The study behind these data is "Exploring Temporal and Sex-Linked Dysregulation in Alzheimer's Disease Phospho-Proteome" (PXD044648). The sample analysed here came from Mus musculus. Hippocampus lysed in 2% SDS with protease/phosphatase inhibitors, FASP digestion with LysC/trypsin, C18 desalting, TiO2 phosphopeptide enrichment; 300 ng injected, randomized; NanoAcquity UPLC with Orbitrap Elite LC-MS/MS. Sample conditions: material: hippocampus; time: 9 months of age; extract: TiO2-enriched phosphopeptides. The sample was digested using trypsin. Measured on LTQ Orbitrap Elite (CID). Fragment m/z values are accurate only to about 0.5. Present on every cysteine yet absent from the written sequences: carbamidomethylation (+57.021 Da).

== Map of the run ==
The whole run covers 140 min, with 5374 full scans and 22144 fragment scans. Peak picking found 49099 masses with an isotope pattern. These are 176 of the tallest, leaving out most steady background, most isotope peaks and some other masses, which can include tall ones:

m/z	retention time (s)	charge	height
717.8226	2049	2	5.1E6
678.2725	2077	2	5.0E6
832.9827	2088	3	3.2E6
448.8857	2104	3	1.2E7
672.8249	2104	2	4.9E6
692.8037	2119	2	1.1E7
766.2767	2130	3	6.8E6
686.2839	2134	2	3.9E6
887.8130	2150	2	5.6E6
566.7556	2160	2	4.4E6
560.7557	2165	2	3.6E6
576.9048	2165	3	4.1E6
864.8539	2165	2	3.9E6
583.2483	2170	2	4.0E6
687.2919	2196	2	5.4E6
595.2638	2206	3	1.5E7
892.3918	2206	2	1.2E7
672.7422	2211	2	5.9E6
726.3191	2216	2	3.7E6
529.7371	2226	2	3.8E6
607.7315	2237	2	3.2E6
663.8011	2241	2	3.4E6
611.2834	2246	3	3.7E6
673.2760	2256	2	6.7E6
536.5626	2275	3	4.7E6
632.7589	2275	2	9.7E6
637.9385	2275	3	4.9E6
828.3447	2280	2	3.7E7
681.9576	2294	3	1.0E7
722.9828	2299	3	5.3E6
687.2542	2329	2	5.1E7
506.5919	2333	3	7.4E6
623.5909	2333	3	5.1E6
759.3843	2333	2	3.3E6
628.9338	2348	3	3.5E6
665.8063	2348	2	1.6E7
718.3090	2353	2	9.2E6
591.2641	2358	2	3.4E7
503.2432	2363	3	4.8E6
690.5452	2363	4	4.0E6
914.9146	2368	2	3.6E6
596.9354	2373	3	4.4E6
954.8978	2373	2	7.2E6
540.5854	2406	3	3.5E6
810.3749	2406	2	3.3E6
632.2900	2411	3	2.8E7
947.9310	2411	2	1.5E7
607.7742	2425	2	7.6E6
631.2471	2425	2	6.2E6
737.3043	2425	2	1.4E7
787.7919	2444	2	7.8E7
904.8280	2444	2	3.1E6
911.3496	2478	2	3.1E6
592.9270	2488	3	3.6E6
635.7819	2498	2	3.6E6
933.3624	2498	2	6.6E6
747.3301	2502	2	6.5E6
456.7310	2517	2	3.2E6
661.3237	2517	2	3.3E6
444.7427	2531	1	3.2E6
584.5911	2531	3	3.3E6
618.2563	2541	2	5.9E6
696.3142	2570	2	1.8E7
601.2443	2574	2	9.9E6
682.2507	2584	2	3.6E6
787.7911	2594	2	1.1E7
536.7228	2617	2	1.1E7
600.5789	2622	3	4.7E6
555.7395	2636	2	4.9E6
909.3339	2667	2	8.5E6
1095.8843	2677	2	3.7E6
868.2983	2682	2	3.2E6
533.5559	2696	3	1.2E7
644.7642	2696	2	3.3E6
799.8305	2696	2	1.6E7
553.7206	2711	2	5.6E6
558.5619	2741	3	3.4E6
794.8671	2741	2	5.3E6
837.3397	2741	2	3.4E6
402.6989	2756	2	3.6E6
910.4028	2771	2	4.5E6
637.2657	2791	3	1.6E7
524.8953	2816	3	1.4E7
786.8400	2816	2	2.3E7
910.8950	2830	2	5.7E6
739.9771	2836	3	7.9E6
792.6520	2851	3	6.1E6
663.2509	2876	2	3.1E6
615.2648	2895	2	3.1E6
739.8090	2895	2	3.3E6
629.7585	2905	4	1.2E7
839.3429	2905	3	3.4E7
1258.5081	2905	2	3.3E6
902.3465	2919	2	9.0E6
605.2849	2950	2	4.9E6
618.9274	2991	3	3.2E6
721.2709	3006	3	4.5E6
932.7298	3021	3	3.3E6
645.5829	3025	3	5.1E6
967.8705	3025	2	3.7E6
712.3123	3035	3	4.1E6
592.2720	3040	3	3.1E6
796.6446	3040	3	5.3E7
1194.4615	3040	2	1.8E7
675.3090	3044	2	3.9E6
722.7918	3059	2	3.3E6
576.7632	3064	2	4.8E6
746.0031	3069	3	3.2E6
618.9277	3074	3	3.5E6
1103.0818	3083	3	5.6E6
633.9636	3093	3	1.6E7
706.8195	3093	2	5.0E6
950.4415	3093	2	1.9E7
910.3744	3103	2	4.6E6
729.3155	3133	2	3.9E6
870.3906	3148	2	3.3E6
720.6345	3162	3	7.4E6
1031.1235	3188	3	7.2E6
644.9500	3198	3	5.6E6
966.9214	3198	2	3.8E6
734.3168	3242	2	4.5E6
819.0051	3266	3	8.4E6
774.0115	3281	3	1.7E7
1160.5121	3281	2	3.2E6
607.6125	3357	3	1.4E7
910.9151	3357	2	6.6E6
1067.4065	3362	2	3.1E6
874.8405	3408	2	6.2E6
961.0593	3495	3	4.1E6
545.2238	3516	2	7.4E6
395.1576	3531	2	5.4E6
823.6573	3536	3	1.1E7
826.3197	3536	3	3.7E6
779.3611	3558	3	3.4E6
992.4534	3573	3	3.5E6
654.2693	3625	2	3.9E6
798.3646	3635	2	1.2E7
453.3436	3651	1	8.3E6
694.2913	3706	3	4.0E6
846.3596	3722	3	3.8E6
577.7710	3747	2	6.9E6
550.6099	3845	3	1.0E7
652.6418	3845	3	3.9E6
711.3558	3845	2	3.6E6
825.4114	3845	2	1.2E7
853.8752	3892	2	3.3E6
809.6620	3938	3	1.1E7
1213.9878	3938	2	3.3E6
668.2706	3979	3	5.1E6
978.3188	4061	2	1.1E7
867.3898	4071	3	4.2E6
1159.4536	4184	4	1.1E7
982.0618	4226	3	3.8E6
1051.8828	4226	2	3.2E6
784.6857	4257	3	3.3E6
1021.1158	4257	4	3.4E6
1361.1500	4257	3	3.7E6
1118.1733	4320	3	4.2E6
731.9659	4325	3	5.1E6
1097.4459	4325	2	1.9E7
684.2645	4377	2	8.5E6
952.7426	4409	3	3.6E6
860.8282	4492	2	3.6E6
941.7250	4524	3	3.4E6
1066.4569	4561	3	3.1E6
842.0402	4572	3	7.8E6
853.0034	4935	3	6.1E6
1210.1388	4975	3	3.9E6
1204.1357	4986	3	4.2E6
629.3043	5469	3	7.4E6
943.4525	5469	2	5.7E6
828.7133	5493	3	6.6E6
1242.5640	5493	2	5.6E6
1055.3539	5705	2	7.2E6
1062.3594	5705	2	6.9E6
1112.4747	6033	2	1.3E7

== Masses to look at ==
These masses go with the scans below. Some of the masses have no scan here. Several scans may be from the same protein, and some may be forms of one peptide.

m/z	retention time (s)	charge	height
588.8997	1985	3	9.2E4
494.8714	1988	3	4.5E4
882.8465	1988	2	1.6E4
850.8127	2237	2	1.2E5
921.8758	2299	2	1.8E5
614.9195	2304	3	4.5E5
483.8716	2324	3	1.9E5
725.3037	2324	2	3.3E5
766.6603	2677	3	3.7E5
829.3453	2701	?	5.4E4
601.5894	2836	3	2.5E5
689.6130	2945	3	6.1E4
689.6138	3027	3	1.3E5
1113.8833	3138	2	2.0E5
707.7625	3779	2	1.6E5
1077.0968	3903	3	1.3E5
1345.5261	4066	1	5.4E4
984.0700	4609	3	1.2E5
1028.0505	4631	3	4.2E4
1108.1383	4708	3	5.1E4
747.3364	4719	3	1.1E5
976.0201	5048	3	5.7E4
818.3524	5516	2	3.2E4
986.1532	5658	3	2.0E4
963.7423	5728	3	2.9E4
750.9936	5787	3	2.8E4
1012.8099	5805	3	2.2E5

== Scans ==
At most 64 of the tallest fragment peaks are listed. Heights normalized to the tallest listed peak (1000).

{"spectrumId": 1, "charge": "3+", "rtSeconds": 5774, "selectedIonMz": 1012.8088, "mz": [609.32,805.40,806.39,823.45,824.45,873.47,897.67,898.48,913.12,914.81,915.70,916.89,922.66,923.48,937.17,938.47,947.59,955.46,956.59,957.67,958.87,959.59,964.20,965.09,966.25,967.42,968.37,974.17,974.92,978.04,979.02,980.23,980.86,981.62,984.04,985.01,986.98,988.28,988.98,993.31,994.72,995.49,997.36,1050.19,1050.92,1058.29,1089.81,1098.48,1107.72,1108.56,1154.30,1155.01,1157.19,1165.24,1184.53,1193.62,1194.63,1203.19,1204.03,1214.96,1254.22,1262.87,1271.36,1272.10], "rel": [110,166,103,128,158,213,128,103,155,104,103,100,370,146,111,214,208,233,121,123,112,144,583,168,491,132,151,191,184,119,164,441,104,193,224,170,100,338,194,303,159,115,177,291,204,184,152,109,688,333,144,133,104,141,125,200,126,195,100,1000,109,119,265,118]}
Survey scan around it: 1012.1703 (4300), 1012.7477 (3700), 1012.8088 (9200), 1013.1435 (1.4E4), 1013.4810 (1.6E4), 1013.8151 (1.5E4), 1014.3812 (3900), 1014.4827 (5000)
Peptide call: ADLPVITIDPASPQS(ph)PES(ph)VDLVNEELK, 0.75; ADLPVITIDPAS(ph)PQS(ph)PESVDLVNEELK, 0.10
Positional isomers that this scan does not fully resolve.
Protein: Sodium/hydrogen exchanger 1 (Slc9a1, Q61165)
Peak assignments (first sequence): 959.59 y8, 922.66 y15²⁺, 966.25 y16²⁺, 1050.19 y18²⁺, 1107.72 y19²⁺, 1214.96 y21²⁺, 609.32 b6, 823.45 b8, 938.47 b9, 1193.62 b12, 1203.19 b22²⁺, 805.40 b8-H2O, 1154.30 b22-H3PO4²⁺, 980.23 prec-H3PO4³⁺, 806.39 b8-H2O isotope, 1194.63 b12 isotope

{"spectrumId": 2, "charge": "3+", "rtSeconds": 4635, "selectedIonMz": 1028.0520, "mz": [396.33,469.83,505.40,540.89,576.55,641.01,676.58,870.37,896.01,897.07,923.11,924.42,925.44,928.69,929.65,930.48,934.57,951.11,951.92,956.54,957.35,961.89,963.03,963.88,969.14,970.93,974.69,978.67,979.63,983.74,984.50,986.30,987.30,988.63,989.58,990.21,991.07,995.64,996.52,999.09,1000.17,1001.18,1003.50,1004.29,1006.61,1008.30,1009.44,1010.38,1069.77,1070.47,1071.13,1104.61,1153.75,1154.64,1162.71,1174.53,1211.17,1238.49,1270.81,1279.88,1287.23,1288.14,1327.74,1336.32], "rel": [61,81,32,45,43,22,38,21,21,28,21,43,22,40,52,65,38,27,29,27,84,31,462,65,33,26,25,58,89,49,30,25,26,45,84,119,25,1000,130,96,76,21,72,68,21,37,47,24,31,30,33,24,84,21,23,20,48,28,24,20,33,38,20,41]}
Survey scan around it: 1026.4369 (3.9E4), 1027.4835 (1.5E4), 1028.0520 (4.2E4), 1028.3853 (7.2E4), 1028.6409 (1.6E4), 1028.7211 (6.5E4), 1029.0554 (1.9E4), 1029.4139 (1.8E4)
Peptide call: AQNS(ph)T(ph)DS(ph)AAEEEEEAEAAAFPEAYRR, 0.90
Protein: Brain-enriched guanylate kinase-associated protein (Begain, Q68EF6)
Peak assignments: 469.83 y7²⁺, 1009.44 y8, 934.57 y16²⁺, 999.09 y17²⁺, 1153.75 y20²⁺, 990.21 y17-H2O²⁺, 1104.61 y20-H3PO4²⁺, 957.35 b16-H2O²⁺, 995.64 prec-H3PO4³⁺, 1010.38 y8 isotope

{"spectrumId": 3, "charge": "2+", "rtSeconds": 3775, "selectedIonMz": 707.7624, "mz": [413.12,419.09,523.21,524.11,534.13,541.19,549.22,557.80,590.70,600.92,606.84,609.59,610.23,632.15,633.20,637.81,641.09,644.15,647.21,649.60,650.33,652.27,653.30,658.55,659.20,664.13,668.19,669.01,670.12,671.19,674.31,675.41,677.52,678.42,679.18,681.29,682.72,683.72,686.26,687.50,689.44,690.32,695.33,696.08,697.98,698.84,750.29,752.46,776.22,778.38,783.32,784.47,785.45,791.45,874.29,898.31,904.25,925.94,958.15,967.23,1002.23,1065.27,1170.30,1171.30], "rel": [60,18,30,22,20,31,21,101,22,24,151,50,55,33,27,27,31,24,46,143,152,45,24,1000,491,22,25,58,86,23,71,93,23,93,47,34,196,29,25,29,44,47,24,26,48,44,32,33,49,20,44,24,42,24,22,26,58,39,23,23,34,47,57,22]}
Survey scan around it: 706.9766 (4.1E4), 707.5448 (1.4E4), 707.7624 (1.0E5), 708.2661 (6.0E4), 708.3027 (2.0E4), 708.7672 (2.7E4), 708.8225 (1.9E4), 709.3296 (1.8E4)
Peptide call: SDFS(ph)DLEQS(ph)VK, 0.99
Protein: Semaphorin-4D (Sema4d, O09126)
Peak assignments: 413.12 y3, 541.19 y4, 670.12 y5, 783.32 y6, 898.31 y7, 1065.27 y8, 606.84 y9²⁺, 632.15 b5, 874.29 b7, 1002.23 b8, 523.21 y4-H2O, 652.27 y5-H2O, 967.23 y8-H3PO4, 557.80 y9-H3PO4²⁺, 419.09 b4-H3PO4, 534.13 b5-H3PO4, 647.21 b6-H3PO4, 776.22 b7-H3PO4, 904.25 b8-H3PO4, 1170.30 b10-H3PO4, 658.55 prec-H3PO4²⁺, 671.19 y5 isotope, 784.47 y6 isotope, 1171.30 b10-H3PO4 isotope

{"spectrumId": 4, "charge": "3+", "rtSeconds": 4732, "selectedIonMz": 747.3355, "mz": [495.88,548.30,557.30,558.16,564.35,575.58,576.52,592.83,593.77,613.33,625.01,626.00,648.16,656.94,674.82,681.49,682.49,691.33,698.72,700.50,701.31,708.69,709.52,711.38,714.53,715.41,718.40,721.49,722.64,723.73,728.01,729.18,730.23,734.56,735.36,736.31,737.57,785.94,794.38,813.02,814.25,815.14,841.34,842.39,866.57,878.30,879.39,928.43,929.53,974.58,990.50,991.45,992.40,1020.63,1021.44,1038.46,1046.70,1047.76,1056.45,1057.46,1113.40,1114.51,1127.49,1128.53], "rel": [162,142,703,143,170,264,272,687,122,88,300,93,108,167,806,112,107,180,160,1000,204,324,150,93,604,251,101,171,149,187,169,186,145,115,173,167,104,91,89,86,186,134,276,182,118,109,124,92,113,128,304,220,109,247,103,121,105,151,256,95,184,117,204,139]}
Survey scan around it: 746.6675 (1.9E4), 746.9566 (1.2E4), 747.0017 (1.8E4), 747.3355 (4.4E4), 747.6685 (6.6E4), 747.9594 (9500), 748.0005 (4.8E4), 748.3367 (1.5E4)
Peptide call: LSPWEDLSQAPTM(ox)DS(ph)PLEK, 0.85
Protein: Phospholipid phosphatase-related protein type 2 (Plppr2, Q8VCY8)
Peak assignments: 1113.40 y9, 557.30 y9²⁺, 592.83 y10²⁺, 656.94 y11²⁺, 700.50 y12²⁺, 814.25 y14²⁺, 1020.63 y17²⁺, 613.33 b5, 841.34 b7, 928.43 b8, 1056.45 b9, 1127.49 b10, 564.35 b10²⁺, 794.38 b14²⁺, 714.53 prec-H3PO4³⁺, 842.39 b7 isotope, 1057.46 b9 isotope, 1114.51 y9 isotope, 1128.53 b10 isotope

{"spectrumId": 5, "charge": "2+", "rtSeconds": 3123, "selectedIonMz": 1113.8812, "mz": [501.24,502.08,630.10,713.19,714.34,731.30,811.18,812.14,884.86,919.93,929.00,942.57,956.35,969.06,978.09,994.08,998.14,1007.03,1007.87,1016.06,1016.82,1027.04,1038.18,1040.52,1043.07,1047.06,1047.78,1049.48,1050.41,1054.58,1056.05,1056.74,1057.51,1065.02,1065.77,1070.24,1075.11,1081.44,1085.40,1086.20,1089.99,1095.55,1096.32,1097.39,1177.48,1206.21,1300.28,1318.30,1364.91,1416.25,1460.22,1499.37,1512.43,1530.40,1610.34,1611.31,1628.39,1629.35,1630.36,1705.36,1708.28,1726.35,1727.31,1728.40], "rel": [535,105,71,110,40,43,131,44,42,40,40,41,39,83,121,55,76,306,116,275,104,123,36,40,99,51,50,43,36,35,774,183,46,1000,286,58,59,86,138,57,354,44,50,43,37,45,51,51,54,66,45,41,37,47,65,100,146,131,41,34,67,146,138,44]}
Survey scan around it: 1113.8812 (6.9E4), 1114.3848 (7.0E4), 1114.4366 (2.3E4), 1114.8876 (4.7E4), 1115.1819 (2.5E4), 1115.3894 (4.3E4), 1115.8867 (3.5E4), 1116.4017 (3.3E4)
Peptide call: SSPAYCTS(ph)SS(ph)DIT(ph)EPEQK, 0.20; SSPAYCTS(ph)S(ph)S(ph)DITEPEQK, 0.15; SSPAYCTSS(ph)S(ph)DIT(ph)EPEQK, 0.15; SSPAYCTS(ph)S(ph)SDIT(ph)EPEQK, 0.05
Positional isomers that this scan does not fully resolve.
Protein: Ras/Rap GTPase-activating protein SynGAP (Syngap1, F6SEU4), if the peptide is right
Peak assignments (first sequence): 501.24 y4, 630.10 y5, 811.18 y6, 1206.21 y9, 1460.22 y11, 1027.04 y16²⁺, 1070.24 y17²⁺, 1416.25 b12, 1726.35 b14, 713.19 y6-H3PO4, 1318.30 b12-H3PO4, 1499.37 b13-H3PO4, 1628.39 b14-H3PO4, 1708.28 b14-H2O, 978.09 y15²⁺ or y16-H3PO4²⁺, 1065.02 prec-H3PO4²⁺, 502.08 y4 isotope, 714.34 y6-H3PO4 isotope, 1629.35 b14-H3PO4 isotope, 1727.31 b14 isotope

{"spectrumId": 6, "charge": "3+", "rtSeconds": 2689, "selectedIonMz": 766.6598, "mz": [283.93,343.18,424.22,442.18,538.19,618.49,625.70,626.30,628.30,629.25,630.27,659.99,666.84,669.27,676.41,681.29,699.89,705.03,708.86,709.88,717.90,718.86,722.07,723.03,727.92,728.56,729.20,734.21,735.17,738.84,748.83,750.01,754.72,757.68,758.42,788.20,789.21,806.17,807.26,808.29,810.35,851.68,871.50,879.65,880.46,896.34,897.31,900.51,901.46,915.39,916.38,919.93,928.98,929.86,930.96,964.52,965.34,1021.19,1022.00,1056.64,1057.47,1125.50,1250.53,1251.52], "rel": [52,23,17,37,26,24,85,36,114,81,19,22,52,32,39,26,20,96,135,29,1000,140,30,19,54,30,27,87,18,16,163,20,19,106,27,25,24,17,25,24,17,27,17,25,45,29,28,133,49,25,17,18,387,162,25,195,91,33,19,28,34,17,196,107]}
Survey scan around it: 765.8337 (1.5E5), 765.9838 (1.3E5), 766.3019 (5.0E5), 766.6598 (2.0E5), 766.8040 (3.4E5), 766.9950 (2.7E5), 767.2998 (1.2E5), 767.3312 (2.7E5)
Peptide call: VSALAGPSS(ph)DDENEEESKPEK, 0.50; VSALAGPSSDDENEEES(ph)KPEK, 0.25; VSALAGPS(ph)SDDENEEESKPEK, 0.15
Positional isomers that this scan does not fully resolve.
Protein: E3 ubiquitin-protein ligase HECTD1 (Hectd1, Q69ZR2)
Peak assignments (first sequence): 900.51 y15²⁺, 928.98 y16²⁺, 964.52 y17²⁺, 1021.19 y18²⁺, 1056.64 y19²⁺, 705.03 y19³⁺, 442.18 b5, 915.39 y17-H3PO4²⁺, 717.90 b14-H2O²⁺, 734.21 prec-H3PO4³⁺

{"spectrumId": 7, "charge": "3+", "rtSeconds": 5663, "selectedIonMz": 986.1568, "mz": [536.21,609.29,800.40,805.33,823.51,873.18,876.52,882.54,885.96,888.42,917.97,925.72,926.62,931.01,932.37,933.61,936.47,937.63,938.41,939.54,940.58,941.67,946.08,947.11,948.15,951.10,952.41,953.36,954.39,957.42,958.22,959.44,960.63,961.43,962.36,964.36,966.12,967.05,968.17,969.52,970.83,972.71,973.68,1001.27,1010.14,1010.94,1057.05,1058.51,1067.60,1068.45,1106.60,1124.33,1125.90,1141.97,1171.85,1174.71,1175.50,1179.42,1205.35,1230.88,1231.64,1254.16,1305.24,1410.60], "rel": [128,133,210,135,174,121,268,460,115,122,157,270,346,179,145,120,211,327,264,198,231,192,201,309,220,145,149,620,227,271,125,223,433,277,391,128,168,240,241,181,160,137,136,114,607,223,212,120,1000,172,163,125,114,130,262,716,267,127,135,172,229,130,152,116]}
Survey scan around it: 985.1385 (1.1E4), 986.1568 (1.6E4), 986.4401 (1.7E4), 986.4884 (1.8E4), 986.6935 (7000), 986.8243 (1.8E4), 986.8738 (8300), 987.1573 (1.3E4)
Peptide call: ADLPVITIDPASPQS(ph)PESVDLVNEELK, 0.80
Protein: Sodium/hydrogen exchanger 1 (Slc9a1, Q61165), if the peptide is right
Peak assignments: 959.44 y8, 1058.51 y9, 882.54 y15²⁺, 1010.14 y18²⁺, 1067.60 y19²⁺, 1124.33 y20²⁺, 1174.71 y21²⁺, 609.29 b6, 823.51 b8, 1106.60 b11, 1057.05 b20²⁺, 953.36 prec-H3PO4³⁺

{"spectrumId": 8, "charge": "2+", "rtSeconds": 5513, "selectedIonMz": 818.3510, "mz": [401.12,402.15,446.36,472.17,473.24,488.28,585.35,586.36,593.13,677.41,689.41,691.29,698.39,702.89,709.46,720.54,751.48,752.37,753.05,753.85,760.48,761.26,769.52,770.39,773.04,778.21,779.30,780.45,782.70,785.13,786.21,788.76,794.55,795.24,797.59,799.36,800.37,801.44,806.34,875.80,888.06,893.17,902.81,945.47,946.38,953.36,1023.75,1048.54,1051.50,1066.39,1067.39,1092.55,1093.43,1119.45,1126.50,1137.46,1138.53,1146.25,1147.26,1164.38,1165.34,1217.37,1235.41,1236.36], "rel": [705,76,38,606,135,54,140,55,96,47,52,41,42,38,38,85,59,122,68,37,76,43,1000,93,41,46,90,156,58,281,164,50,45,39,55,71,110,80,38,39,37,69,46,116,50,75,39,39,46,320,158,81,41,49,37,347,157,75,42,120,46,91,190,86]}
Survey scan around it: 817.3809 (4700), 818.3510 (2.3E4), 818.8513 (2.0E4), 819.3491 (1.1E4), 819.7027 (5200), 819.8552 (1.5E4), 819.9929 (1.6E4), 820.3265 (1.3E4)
Peptide call: SMSS(ph)AFCSLLAPER, 0.40; SMS(ph)SAFCSLLAPER, 0.35; S(ph)MSSAFCSLLAPER, 0.25
Positional isomers that this scan does not fully resolve.
Protein: Ras and Rab interactor 1 (Rin1, Q921Q7)
Peak assignments (first sequence): 401.12 y3, 472.17 y4, 585.35 y5, 698.39 y6, 945.47 y8, 1092.55 y9, 691.29 b6, 1164.38 b10, 1235.41 b11, 593.13 b6-H3PO4, 953.36 b9-H3PO4, 1066.39 b10-H3PO4, 1137.46 b11-H3PO4, 1217.37 b11-H2O, 769.52 prec-H3PO4²⁺, 402.15 y3 isotope, 473.24 y4 isotope, 586.36 y5 isotope, 946.38 y8 isotope, 1067.39 b10-H3PO4 isotope, 1093.43 y9 isotope, 1138.53 b11-H3PO4 isotope, 1165.34 b10 isotope, 1236.36 b11 isotope

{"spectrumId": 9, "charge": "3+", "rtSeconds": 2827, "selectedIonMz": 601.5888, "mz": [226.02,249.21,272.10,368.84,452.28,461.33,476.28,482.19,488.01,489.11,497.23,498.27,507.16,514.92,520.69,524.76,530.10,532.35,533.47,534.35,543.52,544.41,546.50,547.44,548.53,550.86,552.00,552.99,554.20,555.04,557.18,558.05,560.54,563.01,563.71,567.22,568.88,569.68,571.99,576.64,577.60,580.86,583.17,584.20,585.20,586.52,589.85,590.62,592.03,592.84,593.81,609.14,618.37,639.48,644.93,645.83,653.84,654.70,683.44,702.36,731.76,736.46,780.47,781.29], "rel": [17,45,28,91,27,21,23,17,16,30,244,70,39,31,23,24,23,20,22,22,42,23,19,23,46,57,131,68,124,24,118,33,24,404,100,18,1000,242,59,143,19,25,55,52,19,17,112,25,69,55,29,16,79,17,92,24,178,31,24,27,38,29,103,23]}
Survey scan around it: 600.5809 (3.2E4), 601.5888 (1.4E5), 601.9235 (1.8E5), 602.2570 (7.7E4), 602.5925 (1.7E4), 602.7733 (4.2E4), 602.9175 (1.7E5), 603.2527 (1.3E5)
Peptide call: ENPPS(ph)PPTS(ph)PAAPQPR, 0.90; ENPPS(ph)PPT(ph)SPAAPQPR, 0.05
Positional isomers that this scan does not fully resolve.
Protein: Swi5-dependent recombination DNA repair protein 1 homolog (Sfr1, Q8BP27)
Peak assignments (first sequence): 272.10 y2, 497.23 y4, 736.46 y7, 368.84 y7²⁺, 452.28 y8²⁺, 780.47 y14²⁺, 653.84 b12²⁺, 507.16 b5-H3PO4, 644.93 b12-H2O²⁺, 568.88 prec-H3PO4³⁺, 498.27 y4 isotope

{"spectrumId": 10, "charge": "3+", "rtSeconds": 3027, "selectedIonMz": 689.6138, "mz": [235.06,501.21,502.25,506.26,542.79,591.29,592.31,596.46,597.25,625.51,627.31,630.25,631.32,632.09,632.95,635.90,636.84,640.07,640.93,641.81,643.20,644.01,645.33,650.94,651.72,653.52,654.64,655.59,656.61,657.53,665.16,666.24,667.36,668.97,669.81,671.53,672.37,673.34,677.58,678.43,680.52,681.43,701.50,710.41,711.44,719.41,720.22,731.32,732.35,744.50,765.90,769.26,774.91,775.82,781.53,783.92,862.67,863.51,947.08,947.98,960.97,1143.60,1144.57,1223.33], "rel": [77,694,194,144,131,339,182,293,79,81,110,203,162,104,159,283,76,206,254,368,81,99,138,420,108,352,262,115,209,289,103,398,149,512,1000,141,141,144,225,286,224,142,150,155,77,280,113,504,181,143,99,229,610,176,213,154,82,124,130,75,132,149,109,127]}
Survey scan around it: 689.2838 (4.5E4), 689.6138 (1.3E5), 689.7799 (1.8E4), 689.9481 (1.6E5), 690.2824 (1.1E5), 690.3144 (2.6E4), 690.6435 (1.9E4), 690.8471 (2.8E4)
Peptide call: SSPAYCTS(ph)SSDITEPEQK, 0.50; SSPAYCTSS(ph)SDITEPEQK, 0.25; SSPAYCT(ph)SSSDITEPEQK, 0.15; SSPAYCTSSS(ph)DITEPEQK, 0.10
Positional isomers that this scan does not fully resolve.
Protein: Ras/Rap GTPase-activating protein SynGAP (Syngap1, F6SEU4)
Peak assignments (first sequence): 501.21 y4, 630.25 y5, 731.32 y6, 650.94 y11²⁺, 701.50 y12²⁺, 781.53 y13²⁺, 862.67 y14²⁺, 947.08 y16²⁺, 506.26 b5, 666.24 b6, 1223.33 b11, 668.97 b12²⁺, 719.41 b13²⁺, 783.92 b14²⁺, 960.97 b17²⁺, 641.81 y11-H2O²⁺, 710.41 b13-H2O²⁺, 774.91 b14-H2O²⁺, 502.25 y4 isotope, 667.36 b6 isotope, 732.35 y6 isotope

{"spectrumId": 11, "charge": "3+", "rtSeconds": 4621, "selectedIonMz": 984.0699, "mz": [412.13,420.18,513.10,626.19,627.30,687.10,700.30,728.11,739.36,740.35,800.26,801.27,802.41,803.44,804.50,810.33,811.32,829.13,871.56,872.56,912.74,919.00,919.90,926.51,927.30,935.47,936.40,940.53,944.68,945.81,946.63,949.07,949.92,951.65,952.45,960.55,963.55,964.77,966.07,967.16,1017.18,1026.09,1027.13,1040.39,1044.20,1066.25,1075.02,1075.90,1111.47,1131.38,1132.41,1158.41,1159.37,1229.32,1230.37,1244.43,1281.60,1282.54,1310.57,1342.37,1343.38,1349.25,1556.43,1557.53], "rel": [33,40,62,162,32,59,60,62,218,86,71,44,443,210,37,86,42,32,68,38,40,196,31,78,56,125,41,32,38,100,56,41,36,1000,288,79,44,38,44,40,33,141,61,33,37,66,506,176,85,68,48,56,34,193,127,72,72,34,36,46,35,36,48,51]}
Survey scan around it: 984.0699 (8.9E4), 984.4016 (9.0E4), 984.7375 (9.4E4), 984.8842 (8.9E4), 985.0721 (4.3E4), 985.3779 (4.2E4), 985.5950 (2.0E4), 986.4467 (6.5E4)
Peptide call: VPPGIGPAIPEEDTVES(ph)AS(ph)DES(ph)LGESK, 0.65; VPPGIGPAIPEEDTVES(ph)AS(ph)DESLGES(ph)K, 0.20; VPPGIGPAIPEEDTVES(ph)ASDES(ph)LGES(ph)K, 0.05
Positional isomers that this scan does not fully resolve.
Protein: Diacylglycerol kinase eta (Dgkh, D3YXJ0)
Peak assignments (first sequence): 420.18 y4, 700.30 y6, 1111.47 y9, 1349.25 y11, 1075.02 y18²⁺, 1131.38 y19²⁺, 802.41 b9, 626.19 y11-H3PO4²⁺, 912.74 y16-H3PO4²⁺, 1026.09 y18-H3PO4²⁺ or y17²⁺, 951.65 prec-H3PO4³⁺, 803.44 b9 isotope

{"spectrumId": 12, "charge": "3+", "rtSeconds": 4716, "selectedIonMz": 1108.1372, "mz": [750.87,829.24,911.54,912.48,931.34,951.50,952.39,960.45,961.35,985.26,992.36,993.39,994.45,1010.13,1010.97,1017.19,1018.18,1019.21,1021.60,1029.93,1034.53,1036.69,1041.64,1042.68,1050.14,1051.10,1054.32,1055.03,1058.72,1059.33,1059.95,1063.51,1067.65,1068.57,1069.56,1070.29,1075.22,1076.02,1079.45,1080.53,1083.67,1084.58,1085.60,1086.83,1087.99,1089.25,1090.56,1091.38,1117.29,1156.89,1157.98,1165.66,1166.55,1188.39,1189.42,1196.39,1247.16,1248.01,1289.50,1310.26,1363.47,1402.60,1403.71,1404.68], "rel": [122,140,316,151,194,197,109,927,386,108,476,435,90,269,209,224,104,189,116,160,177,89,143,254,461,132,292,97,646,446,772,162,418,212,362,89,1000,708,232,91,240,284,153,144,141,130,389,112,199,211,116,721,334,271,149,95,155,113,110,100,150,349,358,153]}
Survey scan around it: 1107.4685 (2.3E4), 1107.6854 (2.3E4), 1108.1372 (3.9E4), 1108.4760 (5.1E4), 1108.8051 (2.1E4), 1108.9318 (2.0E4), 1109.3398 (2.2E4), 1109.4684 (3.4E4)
Peptide call: HFTEQWYPVTLPTGS(ph)GGSGGM(ox)GSGGGGGSGGGSGGK selected as M+1, 0.25; HFTEQWYPVTLPTGSGGS(ph)GGM(ox)GSGGGGGSGGGSGGK selected as M+1, 0.25; HFTEQWYPVTLPTGSGGSGGM(ox)GS(ph)GGGGGSGGGSGGK selected as M+1, 0.15; HFTEQWYPVTLPT(ph)GSGGSGGM(ox)GSGGGGGSGGGSGGK selected as M+1, 0.10
Positional isomers that this scan does not fully resolve.
Protein: Ras/Rap GTPase-activating protein SynGAP (Syngap1, F6SEU4), if the peptide is right
Peak assignments (first sequence): 960.45 y25²⁺, 1067.65 y27²⁺, 1117.29 y28²⁺, 1165.66 y29²⁺, 1247.16 y30²⁺, 829.24 b6, 992.36 b7, 1188.39 b9, 1289.50 b10, 1402.60 b11, 1021.60 b20-H3PO4²⁺, 911.54 y25-H3PO4²⁺ or y24²⁺, 1075.22 prec-H3PO4³⁺, 1189.42 b9 isotope

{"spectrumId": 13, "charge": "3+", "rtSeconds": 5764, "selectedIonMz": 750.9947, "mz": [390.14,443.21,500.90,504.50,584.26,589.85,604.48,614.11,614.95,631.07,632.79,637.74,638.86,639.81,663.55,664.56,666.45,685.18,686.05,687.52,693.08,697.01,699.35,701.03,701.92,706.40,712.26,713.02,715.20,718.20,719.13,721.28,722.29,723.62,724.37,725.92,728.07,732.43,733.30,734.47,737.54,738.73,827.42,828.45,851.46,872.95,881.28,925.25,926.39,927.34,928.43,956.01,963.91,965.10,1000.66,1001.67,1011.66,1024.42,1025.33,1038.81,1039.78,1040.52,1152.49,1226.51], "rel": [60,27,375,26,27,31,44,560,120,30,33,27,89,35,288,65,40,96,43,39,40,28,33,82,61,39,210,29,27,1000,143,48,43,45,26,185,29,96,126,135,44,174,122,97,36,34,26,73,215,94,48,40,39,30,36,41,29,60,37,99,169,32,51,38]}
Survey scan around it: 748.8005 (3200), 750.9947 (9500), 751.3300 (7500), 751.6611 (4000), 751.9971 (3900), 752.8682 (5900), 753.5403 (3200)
Peptide call: FLY(ph)CYVPKVACS(ph)NWKR, 0.65; FLYCY(ph)VPKVACS(ph)NWKR, 0.25
Positional isomers that this scan does not fully resolve.
Protein: Carbohydrate sulfotransferase 14 (Chst14, Q80V53)
Peak assignments (first sequence): 1001.67 y7, 663.55 y10²⁺, 827.42 b5, 926.39 b6, 1038.81 b15²⁺, 732.43 b11-H2O²⁺, 718.20 prec-H3PO4³⁺, 927.34 b6 isotope

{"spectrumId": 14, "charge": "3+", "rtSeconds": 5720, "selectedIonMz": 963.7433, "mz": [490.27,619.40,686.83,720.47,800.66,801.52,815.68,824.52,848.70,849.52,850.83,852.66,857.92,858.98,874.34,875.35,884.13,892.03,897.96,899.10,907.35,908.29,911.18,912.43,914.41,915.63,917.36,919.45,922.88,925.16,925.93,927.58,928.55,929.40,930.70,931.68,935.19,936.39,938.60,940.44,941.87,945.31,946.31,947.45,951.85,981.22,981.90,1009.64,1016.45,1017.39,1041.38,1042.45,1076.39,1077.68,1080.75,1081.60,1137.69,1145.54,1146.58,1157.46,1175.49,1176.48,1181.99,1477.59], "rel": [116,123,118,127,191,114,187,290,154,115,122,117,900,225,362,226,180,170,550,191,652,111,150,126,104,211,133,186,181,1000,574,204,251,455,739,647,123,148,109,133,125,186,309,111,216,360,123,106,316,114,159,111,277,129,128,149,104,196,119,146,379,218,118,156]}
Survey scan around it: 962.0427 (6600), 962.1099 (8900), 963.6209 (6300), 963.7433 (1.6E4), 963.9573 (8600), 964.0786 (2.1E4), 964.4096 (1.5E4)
Peptide call: ANNRAAEEAFVNDIDESS(ph)PGTEWER selected as M+2, 0.70; AN(deam)NRAAEEAFVNDIDESS(ph)PGTEWER selected as M+1, 0.10; ANN(deam)RAAEEAFVNDIDESS(ph)PGTEWER selected as M+1, 0.10
The 1 Da shift has two readings: isotope or deamidation.
Protein: Clathrin light chain (Clta, Q6PFA2)
Peak assignments (first sequence): 490.27 y3, 619.40 y4, 720.47 y5, 874.34 y7, 1041.38 y8, 686.83 y11²⁺, 857.92 y14²⁺, 907.35 y15²⁺, 981.22 y16²⁺, 1016.45 y17²⁺, 927.58 b9, 1145.54 y19²⁺ or a11, 930.70 prec-H3PO4³⁺, 875.35 y7 isotope, 1042.45 y8 isotope

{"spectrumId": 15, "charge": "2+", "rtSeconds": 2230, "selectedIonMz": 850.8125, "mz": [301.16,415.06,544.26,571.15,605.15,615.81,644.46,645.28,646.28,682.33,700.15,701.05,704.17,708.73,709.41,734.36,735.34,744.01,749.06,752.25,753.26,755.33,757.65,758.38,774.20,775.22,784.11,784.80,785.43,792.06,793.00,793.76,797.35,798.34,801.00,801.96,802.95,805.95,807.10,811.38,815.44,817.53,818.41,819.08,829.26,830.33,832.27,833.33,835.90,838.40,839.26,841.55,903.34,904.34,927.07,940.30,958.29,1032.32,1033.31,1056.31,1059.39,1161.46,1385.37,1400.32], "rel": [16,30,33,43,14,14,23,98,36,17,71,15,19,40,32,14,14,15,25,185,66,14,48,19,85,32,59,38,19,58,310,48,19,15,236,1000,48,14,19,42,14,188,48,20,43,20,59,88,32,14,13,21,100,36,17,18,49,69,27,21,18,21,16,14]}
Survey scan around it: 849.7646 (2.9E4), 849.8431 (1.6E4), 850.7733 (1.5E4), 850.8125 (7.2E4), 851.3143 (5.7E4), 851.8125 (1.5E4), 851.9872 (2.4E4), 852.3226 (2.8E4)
Peptide call: GEEGS(ph)EEEETENGPK, 0.99
Protein: RNA polymerase-associated protein CTR9 homolog (Ctr9, Q62018)
Peak assignments: 415.06 y4, 544.26 y5, 645.28 y6, 774.20 y7, 903.34 y8, 1032.32 y9, 1161.46 y10, 757.65 y13²⁺, 1056.31 b9, 644.46 y12-H3PO4²⁺, 708.73 y13-H3PO4²⁺, 571.15 b6-H3PO4, 700.15 b7-H3PO4, 829.26 b8-H3PO4, 958.29 b9-H3PO4, 1059.39 b10-H3PO4, 801.96 prec-H3PO4²⁺, 646.28 y6 isotope, 701.05 b7-H3PO4 isotope, 775.22 y7 isotope, 830.33 b8-H3PO4 isotope, 904.34 y8 isotope, 1033.31 y9 isotope

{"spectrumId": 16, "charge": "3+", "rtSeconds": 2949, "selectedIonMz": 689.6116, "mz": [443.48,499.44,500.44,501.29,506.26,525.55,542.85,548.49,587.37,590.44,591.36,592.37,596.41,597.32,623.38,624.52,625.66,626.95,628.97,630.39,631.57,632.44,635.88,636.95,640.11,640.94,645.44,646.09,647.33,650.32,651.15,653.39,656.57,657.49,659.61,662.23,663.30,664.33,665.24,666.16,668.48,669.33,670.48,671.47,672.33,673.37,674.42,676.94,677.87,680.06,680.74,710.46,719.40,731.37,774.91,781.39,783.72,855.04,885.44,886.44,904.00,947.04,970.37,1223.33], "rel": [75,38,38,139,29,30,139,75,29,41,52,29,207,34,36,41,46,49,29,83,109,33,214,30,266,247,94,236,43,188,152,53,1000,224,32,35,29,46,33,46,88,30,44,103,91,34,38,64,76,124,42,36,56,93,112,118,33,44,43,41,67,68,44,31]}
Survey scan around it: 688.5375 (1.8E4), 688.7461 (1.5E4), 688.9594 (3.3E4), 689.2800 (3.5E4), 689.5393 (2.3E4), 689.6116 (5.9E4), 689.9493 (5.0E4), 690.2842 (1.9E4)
Peptide call: SSPAYCTS(ph)SSDITEPEQK, 0.25; SSPAYCTSS(ph)SDITEPEQK, 0.25; SSPAYCTSSS(ph)DITEPEQK, 0.20; SSPAYCT(ph)SSSDITEPEQK, 0.15
Positional isomers that this scan does not fully resolve.
Protein: Ras/Rap GTPase-activating protein SynGAP (Syngap1, F6SEU4)
Peak assignments (first sequence): 501.29 y4, 630.39 y5, 731.37 y6, 781.39 y13²⁺, 947.04 y16²⁺, 506.26 b5, 666.16 b6, 1223.33 b11, 670.48 b13-H3PO4²⁺, 774.91 b14-H2O²⁺, 656.57 prec-H3PO4³⁺

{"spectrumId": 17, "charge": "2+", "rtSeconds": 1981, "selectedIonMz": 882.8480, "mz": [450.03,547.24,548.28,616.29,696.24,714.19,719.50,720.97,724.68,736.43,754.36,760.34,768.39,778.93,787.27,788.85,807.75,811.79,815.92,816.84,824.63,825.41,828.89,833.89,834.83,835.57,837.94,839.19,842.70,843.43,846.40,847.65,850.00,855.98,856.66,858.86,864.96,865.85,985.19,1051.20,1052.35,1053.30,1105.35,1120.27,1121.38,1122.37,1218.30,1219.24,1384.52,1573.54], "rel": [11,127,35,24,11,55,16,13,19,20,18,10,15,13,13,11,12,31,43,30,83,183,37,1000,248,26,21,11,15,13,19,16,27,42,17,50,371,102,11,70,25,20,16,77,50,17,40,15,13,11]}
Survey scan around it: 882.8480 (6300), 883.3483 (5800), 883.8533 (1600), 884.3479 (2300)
Peptide call: TQSSSCERDS(ph)PSTSR, 0.98
Protein: Peripheral plasma membrane protein CASK (Cask, O70589)
Peak assignments: 547.24 y5, 714.19 y6, 1051.20 b9, 1218.30 b10, 616.29 y6-H3PO4, 1120.27 b10-H3PO4, 833.89 prec-H3PO4²⁺, 548.28 y5 isotope, 1052.35 b9 isotope, 1121.38 b10-H3PO4 isotope, 1219.24 b10 isotope

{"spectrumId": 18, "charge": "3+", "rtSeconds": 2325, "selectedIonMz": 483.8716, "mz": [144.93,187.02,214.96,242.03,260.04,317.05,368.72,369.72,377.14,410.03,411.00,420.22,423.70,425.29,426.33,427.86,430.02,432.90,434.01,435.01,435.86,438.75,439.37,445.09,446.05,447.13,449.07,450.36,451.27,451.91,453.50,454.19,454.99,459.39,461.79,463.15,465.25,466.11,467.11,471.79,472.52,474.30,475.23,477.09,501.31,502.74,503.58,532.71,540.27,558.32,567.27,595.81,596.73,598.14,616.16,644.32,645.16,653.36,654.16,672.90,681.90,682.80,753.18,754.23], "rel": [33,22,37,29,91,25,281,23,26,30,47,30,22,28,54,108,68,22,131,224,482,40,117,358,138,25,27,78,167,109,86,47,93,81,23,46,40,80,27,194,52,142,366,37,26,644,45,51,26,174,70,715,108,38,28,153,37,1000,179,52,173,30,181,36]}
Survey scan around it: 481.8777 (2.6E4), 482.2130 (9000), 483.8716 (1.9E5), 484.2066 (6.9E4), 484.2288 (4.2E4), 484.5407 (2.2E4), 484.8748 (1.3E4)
Peptide call: SGDGEST(ph)PVEHVR, 0.90; SGDGES(ph)TPVEHVR, 0.05
Positional isomers that this scan does not fully resolve.
Protein: Cytoplasmic FMR1-interacting protein 1 (Cyfip1, Q7TMB8)
Peak assignments (first sequence): 540.27 y4, 368.72 y6²⁺, 459.39 y7²⁺, 502.74 y8²⁺, 567.27 y9²⁺, 595.81 y10²⁺, 653.36 y11²⁺, 435.86 y11³⁺, 681.90 y12²⁺, 454.99 y12³⁺, 144.93 b2, 260.04 b3, 317.05 b4, 558.32 y9-H2O²⁺, 644.32 y11-H2O²⁺, 242.03 b3-H2O, 616.16 b7-H3PO4, 451.27 prec-H3PO4³⁺

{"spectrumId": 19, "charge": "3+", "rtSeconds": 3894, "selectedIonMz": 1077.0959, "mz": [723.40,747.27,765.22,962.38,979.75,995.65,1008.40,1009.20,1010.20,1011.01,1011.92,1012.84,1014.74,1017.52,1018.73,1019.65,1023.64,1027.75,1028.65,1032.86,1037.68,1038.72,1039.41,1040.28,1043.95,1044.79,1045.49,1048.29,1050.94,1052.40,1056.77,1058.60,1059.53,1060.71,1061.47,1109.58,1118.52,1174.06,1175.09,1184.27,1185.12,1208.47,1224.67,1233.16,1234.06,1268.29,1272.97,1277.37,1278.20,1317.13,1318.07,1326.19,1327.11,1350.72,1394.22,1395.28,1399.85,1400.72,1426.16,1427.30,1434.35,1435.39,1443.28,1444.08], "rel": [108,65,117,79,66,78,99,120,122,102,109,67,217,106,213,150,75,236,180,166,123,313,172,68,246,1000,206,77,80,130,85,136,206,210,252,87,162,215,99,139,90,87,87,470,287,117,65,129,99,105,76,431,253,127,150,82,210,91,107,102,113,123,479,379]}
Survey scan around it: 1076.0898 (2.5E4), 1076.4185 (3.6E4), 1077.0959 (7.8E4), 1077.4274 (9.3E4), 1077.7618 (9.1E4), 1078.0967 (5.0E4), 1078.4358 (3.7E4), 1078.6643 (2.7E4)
Peptide call: STGVSFWTQDSDENEQERQS(ph)DTEDGSSK, 0.50; STGVSFWTQDS(ph)DENEQERQSDTEDGSSK, 0.15; STGVSFWTQDSDENEQERQSDTEDGS(ph)SK, 0.10; STGVSFWTQDSDENEQERQSDTEDGSS(ph)K, 0.10
Positional isomers that this scan does not fully resolve.
Protein: Protein phosphatase 1 regulatory subunit 12A (Ppp1r12a, Q9DBR7), if the peptide is right
Peak assignments (first sequence): 723.40 y7, 1017.52 y17²⁺, 1118.52 y19²⁺, 1233.16 y21²⁺, 1326.19 y22²⁺, 1399.85 y23²⁺, 1443.28 y24²⁺, 995.65 y25³⁺, 1048.29 y27³⁺, 765.22 b7, 1109.58 b10, 1350.72 y23-H3PO4²⁺, 1394.22 y24-H3PO4²⁺, 747.27 b7-H2O, 1044.79 prec-H3PO4³⁺

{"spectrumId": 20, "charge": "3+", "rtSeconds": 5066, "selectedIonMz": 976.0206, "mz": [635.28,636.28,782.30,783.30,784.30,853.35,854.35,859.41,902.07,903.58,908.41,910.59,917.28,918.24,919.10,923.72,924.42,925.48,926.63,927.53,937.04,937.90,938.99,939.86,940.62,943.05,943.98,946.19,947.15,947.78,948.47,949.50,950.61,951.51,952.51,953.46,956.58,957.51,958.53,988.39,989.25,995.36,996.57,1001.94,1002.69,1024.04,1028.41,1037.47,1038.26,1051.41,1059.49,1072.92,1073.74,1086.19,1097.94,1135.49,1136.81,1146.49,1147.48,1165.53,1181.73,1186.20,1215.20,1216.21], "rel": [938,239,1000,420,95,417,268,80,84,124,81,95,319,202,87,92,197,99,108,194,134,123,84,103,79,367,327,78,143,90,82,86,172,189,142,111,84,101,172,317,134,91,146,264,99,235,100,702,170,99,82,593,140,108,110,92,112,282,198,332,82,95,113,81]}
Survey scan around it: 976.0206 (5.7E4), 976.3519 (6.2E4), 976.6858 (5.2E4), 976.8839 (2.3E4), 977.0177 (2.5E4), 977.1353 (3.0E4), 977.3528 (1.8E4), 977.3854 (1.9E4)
Peptide call: AQNS(ph)T(ph)DS(ph)AAEEEEEAEAAAFPEAYR, 0.60
Protein: Brain-enriched guanylate kinase-associated protein (Begain, Q68EF6), if the peptide is right
Peak assignments: 635.28 y5, 782.30 y6, 853.35 y7, 924.42 y8, 995.36 y9, 956.58 y17²⁺, 1086.19 b9, 1215.20 b10, 1001.94 b17²⁺, 1037.47 b18²⁺, 1072.92 b19²⁺, 1146.49 b20²⁺, 988.39 b18-H3PO4²⁺, 1024.04 b19-H3PO4²⁺, 917.28 b16-H3PO4²⁺ or b8-H3PO4, 943.05 prec-H3PO4³⁺, 636.28 y5 isotope, 783.30 y6 isotope, 854.35 y7 isotope, 925.48 y8 isotope, 1216.21 b10 isotope

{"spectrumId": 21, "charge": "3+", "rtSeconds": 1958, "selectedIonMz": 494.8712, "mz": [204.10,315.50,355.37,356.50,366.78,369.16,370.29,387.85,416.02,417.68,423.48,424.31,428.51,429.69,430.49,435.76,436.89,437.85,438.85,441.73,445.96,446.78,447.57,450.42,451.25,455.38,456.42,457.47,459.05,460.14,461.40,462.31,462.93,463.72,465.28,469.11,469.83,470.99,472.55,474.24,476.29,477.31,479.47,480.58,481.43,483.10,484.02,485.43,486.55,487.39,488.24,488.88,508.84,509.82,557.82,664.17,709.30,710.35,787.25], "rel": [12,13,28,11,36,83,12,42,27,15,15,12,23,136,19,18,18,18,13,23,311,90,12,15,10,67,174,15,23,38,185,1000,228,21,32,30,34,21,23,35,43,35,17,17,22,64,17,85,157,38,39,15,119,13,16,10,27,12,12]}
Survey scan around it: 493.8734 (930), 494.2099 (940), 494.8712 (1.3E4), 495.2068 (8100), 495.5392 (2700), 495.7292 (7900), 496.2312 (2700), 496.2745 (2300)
Peptide call: RRS(ph)GGDTHS(ph)PPR, 0.70; RRS(ph)GGDT(ph)HSPPR, 0.15; RRSGGDT(ph)HS(ph)PPR, 0.10
Positional isomers that this scan does not fully resolve.
Protein: SLIT-ROBO Rho GTPase-activating protein 3 (Srgap3, Q812A2)
Peak assignments (first sequence): 369.16 y3, 387.85 y6²⁺, 709.30 b6, 355.37 b6²⁺, 508.84 b9-H3PO4²⁺, 462.31 prec-H3PO4³⁺, 370.29 y3 isotope, 710.35 b6 isotope

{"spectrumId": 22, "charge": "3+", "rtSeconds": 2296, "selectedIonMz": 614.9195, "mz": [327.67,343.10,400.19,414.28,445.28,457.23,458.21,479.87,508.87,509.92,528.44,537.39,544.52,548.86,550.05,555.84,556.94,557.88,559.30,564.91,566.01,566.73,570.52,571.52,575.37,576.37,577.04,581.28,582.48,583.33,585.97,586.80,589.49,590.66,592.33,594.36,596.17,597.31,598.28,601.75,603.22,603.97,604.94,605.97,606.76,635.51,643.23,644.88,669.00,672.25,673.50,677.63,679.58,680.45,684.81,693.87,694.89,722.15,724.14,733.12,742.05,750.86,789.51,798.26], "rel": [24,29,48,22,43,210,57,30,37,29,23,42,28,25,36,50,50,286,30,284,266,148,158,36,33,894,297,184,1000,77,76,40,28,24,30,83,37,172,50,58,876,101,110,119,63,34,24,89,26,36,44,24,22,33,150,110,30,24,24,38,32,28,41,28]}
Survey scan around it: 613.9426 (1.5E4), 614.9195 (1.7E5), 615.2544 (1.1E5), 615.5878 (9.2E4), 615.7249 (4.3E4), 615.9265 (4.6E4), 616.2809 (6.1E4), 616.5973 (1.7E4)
Peptide call: CSLQREDS(ph)DGGTGGPAR, 0.85; CS(ph)LQREDSDGGTGGPAR, 0.10
Positional isomers that this scan does not fully resolve.
Protein: Tetratricopeptide repeat protein 9B (Ttc9b, Q9D6E4)
Peak assignments (first sequence): 557.88 y6, 693.87 b12²⁺, 577.04 b9-H2O²⁺, 594.36 b11-H3PO4²⁺, 644.88 b5 or b12-H3PO4²⁺, 582.48 prec-H3PO4³⁺

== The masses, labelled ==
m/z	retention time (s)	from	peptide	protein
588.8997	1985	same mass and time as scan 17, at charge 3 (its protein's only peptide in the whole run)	TQSSSCERDS(ph)PSTSR	Cask (rests on one peptide)
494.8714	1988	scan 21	RRS(ph)GGDTHS(ph)PPR (site uncertain)	Srgap3
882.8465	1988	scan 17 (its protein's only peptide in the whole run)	TQSSSCERDS(ph)PSTSR	Cask (rests on one peptide)
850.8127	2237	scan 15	GEEGS(ph)EEEETENGPK	Ctr9
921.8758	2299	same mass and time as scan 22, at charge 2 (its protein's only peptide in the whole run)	CSLQREDS(ph)DGGTGGPAR (site uncertain)	Ttc9b (rests on one peptide)
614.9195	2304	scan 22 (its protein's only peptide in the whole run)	CSLQREDS(ph)DGGTGGPAR (site uncertain)	Ttc9b (rests on one peptide)
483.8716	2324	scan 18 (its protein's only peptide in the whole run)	SGDGEST(ph)PVEHVR (site uncertain)	Cyfip1 (rests on one peptide)
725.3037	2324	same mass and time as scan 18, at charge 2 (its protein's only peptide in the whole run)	SGDGEST(ph)PVEHVR (site uncertain)	Cyfip1 (rests on one peptide)
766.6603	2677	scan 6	VSALAGPSS(ph)DDENEEESKPEK (site uncertain)	Hectd1
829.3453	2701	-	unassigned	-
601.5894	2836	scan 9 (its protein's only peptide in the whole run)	ENPPS(ph)PPTS(ph)PAAPQPR (site uncertain)	Sfr1 (rests on one peptide)
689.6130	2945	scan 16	SSPAYCTS(ph)SSDITEPEQK (site uncertain)	Syngap1
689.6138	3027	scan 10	SSPAYCTS(ph)SSDITEPEQK (site uncertain)	Syngap1
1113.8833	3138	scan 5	SSPAYCTS(ph)SS(ph)DIT(ph)EPEQK (only a guess)	Syngap1, if the peptide is right
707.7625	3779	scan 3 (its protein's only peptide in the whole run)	SDFS(ph)DLEQS(ph)VK	Sema4d (rests on one peptide)
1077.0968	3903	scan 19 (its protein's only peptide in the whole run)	STGVSFWTQDSDENEQERQS(ph)DTEDGSSK (only a guess)	Ppp1r12a, if the peptide is right (rests on one peptide)
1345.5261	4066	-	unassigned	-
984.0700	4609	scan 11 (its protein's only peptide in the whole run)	VPPGIGPAIPEEDTVES(ph)AS(ph)DES(ph)LGESK (site uncertain)	Dgkh (rests on one peptide)
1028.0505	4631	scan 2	AQNS(ph)T(ph)DS(ph)AAEEEEEAEAAAFPEAYRR	Begain
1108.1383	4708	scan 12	HFTEQWYPVTLPTGS(ph)GGSGGM(ox)GSGGGGGSGGGSGGK selected as M+1 (only a guess)	Syngap1, if the peptide is right
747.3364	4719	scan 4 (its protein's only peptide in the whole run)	LSPWEDLSQAPTM(ox)DS(ph)PLEK	Plppr2 (rests on one peptide)
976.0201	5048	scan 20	AQNS(ph)T(ph)DS(ph)AAEEEEEAEAAAFPEAYR (uncertain)	Begain, if the peptide is right
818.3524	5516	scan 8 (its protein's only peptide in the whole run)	SMSS(ph)AFCSLLAPER (site uncertain)	Rin1 (rests on one peptide)
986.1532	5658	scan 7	ADLPVITIDPASPQS(ph)PESVDLVNEELK (uncertain)	Slc9a1, if the peptide is right
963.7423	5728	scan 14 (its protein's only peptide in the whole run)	ANNRAAEEAFVNDIDESS(ph)PGTEWER selected as M+2 (uncertain)	Clta (rests on one peptide)
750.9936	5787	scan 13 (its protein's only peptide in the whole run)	FLY(ph)CYVPKVACS(ph)NWKR (site uncertain)	Chst14 (rests on one peptide)
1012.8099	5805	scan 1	ADLPVITIDPASPQS(ph)PES(ph)VDLVNEELK (site uncertain)	Slc9a1